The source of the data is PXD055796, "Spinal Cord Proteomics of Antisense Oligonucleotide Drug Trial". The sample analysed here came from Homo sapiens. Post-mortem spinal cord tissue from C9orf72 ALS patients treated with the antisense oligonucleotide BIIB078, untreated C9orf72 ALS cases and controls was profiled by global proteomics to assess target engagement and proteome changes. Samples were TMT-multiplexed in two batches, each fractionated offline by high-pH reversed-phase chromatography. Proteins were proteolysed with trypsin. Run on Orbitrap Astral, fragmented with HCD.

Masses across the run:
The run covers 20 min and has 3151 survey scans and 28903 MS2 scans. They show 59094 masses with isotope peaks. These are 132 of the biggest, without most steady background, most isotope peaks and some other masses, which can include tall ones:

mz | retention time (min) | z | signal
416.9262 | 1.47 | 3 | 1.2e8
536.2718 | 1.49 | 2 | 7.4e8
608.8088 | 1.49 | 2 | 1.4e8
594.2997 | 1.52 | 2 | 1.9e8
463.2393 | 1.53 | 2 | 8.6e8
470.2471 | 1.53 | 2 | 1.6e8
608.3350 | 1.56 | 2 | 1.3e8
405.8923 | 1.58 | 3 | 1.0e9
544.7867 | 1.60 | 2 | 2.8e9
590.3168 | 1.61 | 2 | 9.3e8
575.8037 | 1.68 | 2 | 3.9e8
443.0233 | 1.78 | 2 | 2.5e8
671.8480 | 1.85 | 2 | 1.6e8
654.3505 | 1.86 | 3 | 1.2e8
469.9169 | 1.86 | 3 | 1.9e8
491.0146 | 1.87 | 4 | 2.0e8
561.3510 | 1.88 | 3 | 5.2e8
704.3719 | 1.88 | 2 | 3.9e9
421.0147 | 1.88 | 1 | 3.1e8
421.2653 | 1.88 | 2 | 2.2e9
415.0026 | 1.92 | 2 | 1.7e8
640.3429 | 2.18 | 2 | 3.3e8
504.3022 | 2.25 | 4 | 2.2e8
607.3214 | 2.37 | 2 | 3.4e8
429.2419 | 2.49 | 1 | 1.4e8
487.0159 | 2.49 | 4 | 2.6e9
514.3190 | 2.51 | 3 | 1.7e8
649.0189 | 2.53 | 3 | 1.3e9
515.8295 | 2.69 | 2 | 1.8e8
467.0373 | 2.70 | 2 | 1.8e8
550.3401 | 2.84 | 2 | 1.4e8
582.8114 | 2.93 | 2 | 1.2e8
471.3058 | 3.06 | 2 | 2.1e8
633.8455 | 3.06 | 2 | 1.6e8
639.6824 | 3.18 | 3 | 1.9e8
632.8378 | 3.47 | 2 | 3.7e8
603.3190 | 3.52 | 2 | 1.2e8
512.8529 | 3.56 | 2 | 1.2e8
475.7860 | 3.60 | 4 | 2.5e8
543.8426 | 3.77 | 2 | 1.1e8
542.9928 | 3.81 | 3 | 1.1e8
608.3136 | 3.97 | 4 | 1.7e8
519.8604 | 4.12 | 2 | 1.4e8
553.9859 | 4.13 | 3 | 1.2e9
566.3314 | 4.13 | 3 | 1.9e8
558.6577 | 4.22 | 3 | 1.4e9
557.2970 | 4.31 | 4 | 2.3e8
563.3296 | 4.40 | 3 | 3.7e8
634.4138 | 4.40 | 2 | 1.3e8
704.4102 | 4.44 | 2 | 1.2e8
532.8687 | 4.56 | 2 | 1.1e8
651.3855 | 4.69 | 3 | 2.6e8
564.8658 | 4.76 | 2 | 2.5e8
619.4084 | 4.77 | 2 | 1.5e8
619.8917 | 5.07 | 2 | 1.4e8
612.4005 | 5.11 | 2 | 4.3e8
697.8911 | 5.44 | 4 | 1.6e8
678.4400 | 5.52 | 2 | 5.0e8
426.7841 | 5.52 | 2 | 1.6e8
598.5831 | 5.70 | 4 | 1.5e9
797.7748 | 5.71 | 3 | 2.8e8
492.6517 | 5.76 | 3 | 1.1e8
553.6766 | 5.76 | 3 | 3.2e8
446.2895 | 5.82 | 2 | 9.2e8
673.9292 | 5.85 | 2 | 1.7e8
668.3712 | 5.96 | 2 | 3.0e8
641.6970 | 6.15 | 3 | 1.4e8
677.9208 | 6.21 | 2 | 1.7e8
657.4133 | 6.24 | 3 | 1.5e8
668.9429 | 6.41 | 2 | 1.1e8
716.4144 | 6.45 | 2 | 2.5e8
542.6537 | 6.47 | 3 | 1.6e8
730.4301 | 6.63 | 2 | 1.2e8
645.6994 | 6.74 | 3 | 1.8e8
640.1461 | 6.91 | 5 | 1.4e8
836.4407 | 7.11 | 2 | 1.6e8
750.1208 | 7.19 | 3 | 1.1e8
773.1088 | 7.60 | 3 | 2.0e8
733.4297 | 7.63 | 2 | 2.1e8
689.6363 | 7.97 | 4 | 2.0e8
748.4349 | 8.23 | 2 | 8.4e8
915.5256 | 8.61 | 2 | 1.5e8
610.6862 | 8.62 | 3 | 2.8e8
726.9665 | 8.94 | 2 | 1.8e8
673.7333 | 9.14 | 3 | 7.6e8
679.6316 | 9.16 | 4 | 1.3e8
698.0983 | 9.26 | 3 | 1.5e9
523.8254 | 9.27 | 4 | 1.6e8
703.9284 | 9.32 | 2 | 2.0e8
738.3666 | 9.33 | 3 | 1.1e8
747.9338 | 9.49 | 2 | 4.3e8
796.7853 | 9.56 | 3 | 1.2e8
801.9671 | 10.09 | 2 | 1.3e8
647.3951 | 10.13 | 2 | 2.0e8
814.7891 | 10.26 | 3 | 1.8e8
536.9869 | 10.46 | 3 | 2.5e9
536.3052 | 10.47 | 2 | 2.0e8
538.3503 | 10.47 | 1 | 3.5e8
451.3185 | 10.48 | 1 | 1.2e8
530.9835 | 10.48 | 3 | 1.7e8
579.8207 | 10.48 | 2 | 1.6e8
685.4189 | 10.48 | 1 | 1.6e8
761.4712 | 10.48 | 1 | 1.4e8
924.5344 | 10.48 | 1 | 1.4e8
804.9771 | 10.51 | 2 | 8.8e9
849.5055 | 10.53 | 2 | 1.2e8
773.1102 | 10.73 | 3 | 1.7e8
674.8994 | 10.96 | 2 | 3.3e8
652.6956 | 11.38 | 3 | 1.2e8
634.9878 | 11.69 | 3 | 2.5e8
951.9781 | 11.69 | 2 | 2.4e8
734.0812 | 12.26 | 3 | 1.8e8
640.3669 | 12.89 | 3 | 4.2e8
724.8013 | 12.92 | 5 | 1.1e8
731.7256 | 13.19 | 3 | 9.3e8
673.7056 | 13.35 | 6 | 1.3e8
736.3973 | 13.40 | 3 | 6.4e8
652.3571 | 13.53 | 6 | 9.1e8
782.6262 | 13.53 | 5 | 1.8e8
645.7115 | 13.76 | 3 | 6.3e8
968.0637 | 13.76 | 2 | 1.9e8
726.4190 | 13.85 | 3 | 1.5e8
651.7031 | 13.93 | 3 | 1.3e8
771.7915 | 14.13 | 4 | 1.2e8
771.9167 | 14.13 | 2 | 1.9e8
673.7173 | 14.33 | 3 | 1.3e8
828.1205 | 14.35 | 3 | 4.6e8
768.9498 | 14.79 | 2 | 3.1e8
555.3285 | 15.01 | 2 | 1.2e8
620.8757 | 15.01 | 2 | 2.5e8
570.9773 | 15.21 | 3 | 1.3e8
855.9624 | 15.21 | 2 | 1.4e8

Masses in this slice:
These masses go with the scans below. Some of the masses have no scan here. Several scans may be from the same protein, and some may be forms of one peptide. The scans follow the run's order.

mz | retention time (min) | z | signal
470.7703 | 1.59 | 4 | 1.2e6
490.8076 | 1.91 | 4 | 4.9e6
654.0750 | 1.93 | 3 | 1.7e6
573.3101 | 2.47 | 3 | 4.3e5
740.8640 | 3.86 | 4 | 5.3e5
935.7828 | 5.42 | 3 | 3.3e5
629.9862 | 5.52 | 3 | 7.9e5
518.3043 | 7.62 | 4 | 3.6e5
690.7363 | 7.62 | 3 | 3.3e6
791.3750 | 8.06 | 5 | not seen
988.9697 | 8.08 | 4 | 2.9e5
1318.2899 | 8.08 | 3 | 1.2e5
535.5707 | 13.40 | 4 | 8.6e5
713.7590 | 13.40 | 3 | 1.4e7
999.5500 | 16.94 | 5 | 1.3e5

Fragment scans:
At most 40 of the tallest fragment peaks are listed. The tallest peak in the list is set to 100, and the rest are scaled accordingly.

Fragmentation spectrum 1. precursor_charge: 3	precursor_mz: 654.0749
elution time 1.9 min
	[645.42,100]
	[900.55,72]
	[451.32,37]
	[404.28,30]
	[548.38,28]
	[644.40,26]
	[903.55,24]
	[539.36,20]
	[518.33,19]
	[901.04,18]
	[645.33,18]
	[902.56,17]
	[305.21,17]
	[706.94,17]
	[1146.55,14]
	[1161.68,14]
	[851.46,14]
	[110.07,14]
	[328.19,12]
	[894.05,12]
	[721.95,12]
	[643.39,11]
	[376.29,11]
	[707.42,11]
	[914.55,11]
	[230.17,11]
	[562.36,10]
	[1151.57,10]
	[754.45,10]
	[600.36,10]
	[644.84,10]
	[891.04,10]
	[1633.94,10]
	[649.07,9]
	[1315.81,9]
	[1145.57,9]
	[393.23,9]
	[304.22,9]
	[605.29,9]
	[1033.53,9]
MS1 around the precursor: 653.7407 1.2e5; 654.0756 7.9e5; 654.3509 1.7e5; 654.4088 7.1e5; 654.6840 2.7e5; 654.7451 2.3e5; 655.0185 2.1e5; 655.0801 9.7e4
Peak annotations:
ion	m/z
H immonium	110.07
cleaved tag	305.21
b3 2+	328.19
a1	376.29
b1	404.28
y1	451.32
b2	518.33
y4 2+	539.36
y2	548.38
y3	645.42
b7 2+	706.94
y7 2+	721.95
b4	754.45
b6	1315.81
Putative IDs:
* (+304.21)-VNHVEK(+304.21)PPK(+304.21), probability 99%

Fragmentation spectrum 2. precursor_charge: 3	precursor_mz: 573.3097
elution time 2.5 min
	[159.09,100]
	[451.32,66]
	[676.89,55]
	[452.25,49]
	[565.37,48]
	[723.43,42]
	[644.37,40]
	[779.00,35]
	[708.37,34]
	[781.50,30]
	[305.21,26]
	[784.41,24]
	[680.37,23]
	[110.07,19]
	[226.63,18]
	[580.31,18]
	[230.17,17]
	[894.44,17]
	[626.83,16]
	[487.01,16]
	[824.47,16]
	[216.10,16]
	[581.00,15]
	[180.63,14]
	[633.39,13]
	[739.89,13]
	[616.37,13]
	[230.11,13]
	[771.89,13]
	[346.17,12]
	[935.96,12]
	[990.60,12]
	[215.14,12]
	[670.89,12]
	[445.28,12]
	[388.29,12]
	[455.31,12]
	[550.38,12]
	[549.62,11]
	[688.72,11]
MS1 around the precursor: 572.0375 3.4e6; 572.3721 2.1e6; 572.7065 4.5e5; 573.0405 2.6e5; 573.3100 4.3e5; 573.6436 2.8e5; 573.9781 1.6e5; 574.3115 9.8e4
Peak annotations:
ion	m/z
W immonium	159.09
internal TN	216.10
cleaved tag	305.21
y1	451.32
b1	452.25
y2	565.37
b2	580.31
b3-CH4SO	644.37
a3	680.37
b3	708.37
y4	723.43
y5	824.47
b4	894.44
Putative IDs:
* (+304.21)-M(+15.99)QQWTGTNK(+304.21), probability 99%

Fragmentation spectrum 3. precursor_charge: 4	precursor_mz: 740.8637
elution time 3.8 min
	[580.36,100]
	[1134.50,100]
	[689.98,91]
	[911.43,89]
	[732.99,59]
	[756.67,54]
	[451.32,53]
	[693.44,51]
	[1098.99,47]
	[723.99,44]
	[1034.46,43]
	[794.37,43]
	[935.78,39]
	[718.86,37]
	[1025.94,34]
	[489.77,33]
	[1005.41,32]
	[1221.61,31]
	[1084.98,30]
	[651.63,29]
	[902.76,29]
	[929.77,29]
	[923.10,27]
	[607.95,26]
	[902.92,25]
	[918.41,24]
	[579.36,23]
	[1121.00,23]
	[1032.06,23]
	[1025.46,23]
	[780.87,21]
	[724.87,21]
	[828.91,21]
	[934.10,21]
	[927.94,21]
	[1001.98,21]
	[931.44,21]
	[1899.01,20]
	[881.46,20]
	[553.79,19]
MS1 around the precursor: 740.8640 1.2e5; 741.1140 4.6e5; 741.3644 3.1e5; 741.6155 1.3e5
Peak annotations:
ion	m/z
y1	451.32
b8 2+	553.79
y2	580.36
b14 3+	607.95
b15 3+	651.63
b16 3+	689.98
y3	693.44
b11 2+	724.87
b17 3+	732.99
b18 3+	756.67
b12-NH3 2+	780.87
b19 3+	794.37
b14-NH3 2+	902.92
b14 2+	911.43
y13 2+	927.94
b16-H2O 2+	1025.46
b16-NH3 2+	1025.94
b16 2+	1034.46
b17 2+	1098.99
b18 2+	1134.50
b9	1221.61
Putative IDs:
* (+304.21)-RESVASGDDRAEEDMDEAIEK(+304.21), probability 99%

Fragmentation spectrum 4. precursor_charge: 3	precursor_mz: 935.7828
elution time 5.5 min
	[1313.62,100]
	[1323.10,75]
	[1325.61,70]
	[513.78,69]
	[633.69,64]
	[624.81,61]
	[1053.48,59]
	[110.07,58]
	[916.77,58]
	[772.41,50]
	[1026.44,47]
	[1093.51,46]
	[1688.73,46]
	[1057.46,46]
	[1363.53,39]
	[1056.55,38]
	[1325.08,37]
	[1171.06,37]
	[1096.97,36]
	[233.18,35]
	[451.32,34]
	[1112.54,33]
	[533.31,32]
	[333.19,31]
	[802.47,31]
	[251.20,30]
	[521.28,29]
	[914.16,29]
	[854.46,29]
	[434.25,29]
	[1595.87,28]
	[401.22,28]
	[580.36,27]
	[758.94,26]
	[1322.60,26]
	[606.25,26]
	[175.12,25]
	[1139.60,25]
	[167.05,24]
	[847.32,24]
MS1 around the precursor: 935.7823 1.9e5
Peak annotations:
ion	m/z
b1	434.25
y1	451.32
b2	521.28
y2	580.36
y16 2+	1057.46
y7	1139.60
Putative IDs:
* (+304.21)-ESVASGDDRAEEDMDEAIEK(+304.21) with an M+1 precursor, probability 70%

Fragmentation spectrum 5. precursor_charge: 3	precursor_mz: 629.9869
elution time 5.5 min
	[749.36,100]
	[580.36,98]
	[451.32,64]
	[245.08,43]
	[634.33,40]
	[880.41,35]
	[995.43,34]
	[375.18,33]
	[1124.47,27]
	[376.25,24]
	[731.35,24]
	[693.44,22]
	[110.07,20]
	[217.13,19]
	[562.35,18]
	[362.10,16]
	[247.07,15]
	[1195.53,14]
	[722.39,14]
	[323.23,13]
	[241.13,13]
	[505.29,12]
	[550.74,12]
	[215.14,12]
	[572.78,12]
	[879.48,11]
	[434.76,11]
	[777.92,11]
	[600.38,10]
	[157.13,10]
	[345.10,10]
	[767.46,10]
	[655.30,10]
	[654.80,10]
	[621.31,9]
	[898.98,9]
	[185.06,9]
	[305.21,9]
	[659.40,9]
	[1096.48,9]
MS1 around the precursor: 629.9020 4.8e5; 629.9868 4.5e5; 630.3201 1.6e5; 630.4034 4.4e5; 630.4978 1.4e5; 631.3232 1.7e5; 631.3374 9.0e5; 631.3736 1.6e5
Against scan 3, the neutral mass is about 1072.49 Da lighter. The peaks in common include that scan's y1, y2 and y3.
Peak annotations:
ion	m/z
internal ED	245.08
internal DM	247.07
cleaved tag	305.21
internal DMD	362.10
b1	376.25
y1	451.32
b2	505.29
y2-H2O	562.35
y2	580.36
b3	634.33
y3	693.44
b4-H2O	731.35
b4	749.36
b5	880.41
b6	995.43
a7	1096.48
b7	1124.47
b8	1195.53
Putative IDs:
* (+304.21)-AEEDMDEAIEK(+304.21), probability 99%

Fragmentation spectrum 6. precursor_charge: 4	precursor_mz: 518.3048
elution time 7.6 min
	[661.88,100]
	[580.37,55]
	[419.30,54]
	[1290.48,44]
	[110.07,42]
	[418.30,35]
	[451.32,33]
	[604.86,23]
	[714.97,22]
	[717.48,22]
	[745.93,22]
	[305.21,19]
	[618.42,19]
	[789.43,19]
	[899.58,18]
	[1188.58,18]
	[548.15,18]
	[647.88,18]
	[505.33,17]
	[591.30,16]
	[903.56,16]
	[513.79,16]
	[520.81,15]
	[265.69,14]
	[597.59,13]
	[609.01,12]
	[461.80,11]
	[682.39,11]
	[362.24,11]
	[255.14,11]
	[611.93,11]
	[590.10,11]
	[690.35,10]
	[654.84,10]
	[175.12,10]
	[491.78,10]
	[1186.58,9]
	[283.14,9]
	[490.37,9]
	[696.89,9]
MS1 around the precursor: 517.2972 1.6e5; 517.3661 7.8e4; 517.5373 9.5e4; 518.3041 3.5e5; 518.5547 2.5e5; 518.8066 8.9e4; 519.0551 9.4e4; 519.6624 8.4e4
Peak annotations:
ion	m/z
H immonium	110.07
internal PAN	283.14
cleaved tag	305.21
y1	451.32
b2	505.33
b6 2+	520.81
y2	580.37
b8 2+	604.86
b3	618.42
b9 2+	661.88
b4	717.48
b11 2+	745.93
b5	903.56
Putative IDs:
* (+304.21)-SLIVWHPANPAEK(+304.21), probability 98%

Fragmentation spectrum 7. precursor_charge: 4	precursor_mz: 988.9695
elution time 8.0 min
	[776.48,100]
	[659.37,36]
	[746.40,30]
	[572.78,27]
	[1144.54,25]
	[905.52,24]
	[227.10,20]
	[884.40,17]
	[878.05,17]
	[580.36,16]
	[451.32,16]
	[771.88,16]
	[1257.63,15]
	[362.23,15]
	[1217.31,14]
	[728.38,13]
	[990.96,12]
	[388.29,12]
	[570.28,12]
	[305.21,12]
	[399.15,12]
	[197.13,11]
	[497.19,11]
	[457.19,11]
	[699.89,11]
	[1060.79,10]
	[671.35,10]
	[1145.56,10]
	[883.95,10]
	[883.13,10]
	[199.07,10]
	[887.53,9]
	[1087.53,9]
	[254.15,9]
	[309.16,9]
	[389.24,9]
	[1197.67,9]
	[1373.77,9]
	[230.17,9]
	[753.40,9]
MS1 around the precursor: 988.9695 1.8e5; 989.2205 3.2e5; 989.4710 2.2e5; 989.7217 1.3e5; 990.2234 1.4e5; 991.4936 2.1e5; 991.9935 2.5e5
Peak annotations:
ion	m/z
internal PV	197.13
internal PE	227.10
cleaved tag	305.21
b1	362.23
internal PDEG	399.15
y1	451.32
y2	580.36
b4	659.37
b5-H2O	728.38
b5	746.40
y4	776.48
y5-H2O	887.53
y5	905.52
b8	1087.53
b9	1144.54
b10	1257.63
y9	1373.77
Putative IDs:
* (+304.21)-GPAESPDEGITTTEGEGEC(+57.02)EQTPEELEPVEK(+304.21), probability 90%

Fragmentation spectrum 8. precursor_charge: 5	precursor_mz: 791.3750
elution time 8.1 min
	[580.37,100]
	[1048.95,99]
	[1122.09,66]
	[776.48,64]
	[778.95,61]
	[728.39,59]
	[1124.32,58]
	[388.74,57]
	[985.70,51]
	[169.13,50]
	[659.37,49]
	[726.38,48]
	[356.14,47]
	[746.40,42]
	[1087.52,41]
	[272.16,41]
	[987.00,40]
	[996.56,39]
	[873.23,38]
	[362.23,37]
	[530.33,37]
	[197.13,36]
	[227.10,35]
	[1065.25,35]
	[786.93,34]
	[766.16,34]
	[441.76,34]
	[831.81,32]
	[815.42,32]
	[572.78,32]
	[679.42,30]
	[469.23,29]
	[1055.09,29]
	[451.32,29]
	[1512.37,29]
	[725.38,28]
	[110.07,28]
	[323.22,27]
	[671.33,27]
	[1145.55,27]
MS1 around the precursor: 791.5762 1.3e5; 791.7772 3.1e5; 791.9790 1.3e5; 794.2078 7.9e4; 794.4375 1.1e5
Same neutral mass as scan 7, at another charge and at about the same time. Shared peaks include that scan's b1, b4, b5, b8, y1, y2 and y4.
Peak annotations:
ion	m/z
internal GIT	272.16
internal PEE	356.14
b1	362.23
y4 2+	388.74
y1	451.32
b3	530.33
y2	580.37
b4	659.37
y3	679.42
b5-H2O	728.39
b5	746.40
y4	776.48
b8	1087.52
Putative IDs:
* (+304.21)-GPAESPDEGITTTEGEGEC(+57.02)EQTPEELEPVEK(+304.21), probability 90%

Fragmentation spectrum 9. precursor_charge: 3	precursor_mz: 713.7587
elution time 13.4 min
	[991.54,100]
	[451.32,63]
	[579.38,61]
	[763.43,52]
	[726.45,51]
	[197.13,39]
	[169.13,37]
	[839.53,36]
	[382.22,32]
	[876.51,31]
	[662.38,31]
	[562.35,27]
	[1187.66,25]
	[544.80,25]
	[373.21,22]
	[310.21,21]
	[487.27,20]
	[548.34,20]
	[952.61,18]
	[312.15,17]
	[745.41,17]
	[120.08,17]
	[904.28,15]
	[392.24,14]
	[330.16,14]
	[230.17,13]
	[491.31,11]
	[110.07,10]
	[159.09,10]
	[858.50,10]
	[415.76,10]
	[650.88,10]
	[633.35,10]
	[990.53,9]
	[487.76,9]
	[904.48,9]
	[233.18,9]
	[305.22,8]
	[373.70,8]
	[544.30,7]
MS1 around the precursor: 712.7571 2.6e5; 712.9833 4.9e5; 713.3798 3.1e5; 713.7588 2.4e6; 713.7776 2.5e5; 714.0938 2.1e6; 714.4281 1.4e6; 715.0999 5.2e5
Peak annotations:
ion	m/z
F immonium	120.08
internal PV-CO	169.13
internal PV	197.13
internal PVI	310.21
internal DPV	312.15
internal TID	330.16
b1	392.24
y1	451.32
b2	491.31
b3	548.34
y2-NH3	562.35
y2	579.38
b4	662.38
y3	726.45
b5-H2O	745.41
b5	763.43
y4	839.53
b6-H2O	858.50
b6	876.51
y5	952.61
b7	991.54
b9	1187.66
Putative IDs:
* (+304.21)-SVGNTIDPVILFQK(+304.21), probability 99%

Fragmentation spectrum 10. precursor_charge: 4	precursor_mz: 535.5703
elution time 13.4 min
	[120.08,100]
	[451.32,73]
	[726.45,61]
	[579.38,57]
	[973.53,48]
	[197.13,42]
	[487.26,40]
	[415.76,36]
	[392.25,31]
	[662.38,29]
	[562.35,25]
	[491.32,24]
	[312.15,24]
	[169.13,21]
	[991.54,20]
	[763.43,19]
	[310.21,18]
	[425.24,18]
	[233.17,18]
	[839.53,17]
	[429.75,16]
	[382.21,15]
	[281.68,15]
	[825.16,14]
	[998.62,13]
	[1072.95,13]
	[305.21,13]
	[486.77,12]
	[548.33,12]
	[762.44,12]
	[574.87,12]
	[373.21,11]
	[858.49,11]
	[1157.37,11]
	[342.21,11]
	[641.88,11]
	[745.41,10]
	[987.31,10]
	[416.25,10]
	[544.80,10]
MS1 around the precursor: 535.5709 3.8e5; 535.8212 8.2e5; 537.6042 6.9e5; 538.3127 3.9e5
The same neutral mass as scan 9, at another charge and at about the same time. Shared peaks include that scan's b3, b4, b5, b7, y1, y2, y3 and y4.
Peak annotations:
ion	m/z
F immonium	120.08
internal PV-CO	169.13
internal PV	197.13
y2-NH3 2+	281.68
cleaved tag	305.21
internal PVI	310.21
internal DPV	312.15
b1	392.25
internal IDPV	425.24
y1	451.32
b2	491.32
b3	548.33
y2-NH3	562.35
y7 2+	574.87
y2	579.38
b4	662.38
y3	726.45
b5-H2O	745.41
b5	763.43
y4	839.53
b6-H2O	858.49
b7-H2O	973.53
b7	991.54
Putative IDs:
* (+304.21)-SVGNTIDPVILFQK(+304.21), probability 99%

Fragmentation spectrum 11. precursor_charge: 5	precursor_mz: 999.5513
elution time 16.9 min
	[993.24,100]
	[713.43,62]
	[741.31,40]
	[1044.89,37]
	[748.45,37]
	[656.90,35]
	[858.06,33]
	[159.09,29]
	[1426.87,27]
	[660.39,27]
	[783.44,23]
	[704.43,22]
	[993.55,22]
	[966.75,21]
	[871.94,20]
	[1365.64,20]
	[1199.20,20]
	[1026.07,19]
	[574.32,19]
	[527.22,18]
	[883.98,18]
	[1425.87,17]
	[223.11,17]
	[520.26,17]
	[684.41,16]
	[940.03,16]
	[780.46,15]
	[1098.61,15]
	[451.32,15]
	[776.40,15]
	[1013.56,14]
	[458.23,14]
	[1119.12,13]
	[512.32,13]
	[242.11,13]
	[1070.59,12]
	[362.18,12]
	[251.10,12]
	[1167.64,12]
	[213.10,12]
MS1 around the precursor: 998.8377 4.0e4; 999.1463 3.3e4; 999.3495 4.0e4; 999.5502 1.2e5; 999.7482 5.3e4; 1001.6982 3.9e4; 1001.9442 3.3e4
Peak annotations:
ion	m/z
W immonium	159.09
y1	451.32
internal LIVW	512.32
internal VWHP	520.26
internal PISYL	574.32
b6 2+	656.90
b7-H2O 2+	704.43
b7 2+	713.43
y4	748.45
internal K(+304.21)AEF	780.46
y11 2+	783.44
y7-NH3	1013.56
b13 2+	1026.07
y17 2+	1070.59
y8	1167.64
b7	1425.87
b7 iso1	1426.87
Putative IDs:
* (+304.21)-DK(+304.21)AEFILPN(+0.98)GQEVDLPISYLTSVSSLIVWHPANPAEK(+304.21) with an M+2 precursor, probability 50%
* (+304.21)-DK(+304.21)AEFILPNGQEVDLPISYLTSVSSLIVWHPANPAEK(+304.21) with an M+3 precursor, probability 5%
A deamidated peptide is hard to tell from a heavier isotope of the unmodified one.

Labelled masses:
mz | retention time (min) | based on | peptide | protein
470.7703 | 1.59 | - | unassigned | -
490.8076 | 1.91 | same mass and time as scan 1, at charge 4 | (+304.21)-VNHVEK(+304.21)PPK(+304.21) | MAP1B
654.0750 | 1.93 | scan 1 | (+304.21)-VNHVEK(+304.21)PPK(+304.21) | MAP1B
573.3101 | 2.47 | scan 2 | (+304.21)-M(+15.99)QQWTGTNK(+304.21) | MAP1B
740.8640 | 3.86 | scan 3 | (+304.21)-RESVASGDDRAEEDMDEAIEK(+304.21) | MAP1B
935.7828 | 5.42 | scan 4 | (+304.21)-ESVASGDDRAEEDMDEAIEK(+304.21) with an M+1 precursor (uncertain) | MAP1B, if the peptide is right
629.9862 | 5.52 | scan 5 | (+304.21)-AEEDMDEAIEK(+304.21) | MAP1B
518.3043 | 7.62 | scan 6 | (+304.21)-SLIVWHPANPAEK(+304.21) | MAP1B
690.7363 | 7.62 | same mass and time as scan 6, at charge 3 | (+304.21)-SLIVWHPANPAEK(+304.21) | MAP1B
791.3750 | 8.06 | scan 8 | (+304.21)-GPAESPDEGITTTEGEGEC(+57.02)EQTPEELEPVEK(+304.21) | MAP1B
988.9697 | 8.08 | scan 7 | (+304.21)-GPAESPDEGITTTEGEGEC(+57.02)EQTPEELEPVEK(+304.21) | MAP1B
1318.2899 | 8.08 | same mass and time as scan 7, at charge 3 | (+304.21)-GPAESPDEGITTTEGEGEC(+57.02)EQTPEELEPVEK(+304.21) | MAP1B
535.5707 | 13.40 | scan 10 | (+304.21)-SVGNTIDPVILFQK(+304.21) | MAP1B
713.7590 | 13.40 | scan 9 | (+304.21)-SVGNTIDPVILFQK(+304.21) | MAP1B
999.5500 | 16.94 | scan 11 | (+304.21)-DK(+304.21)AEFILPN(+0.98)GQEVDLPISYLTSVSSLIVWHPANPAEK(+304.21) with an M+2 precursor (uncertain) | MAP1B, if the peptide is right

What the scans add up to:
- Scans 1, 2, 3, 5, 6, 7, 8, 9 and 10: 7 peptides of Microtubule-associated protein 1B (MAP1B, P46821). These scans cover residues 401-414, 438-446, 471-483, 571-579, 887-917 and 990-1010 of its 2468 residues. Scans 4 and 11 may belong here too.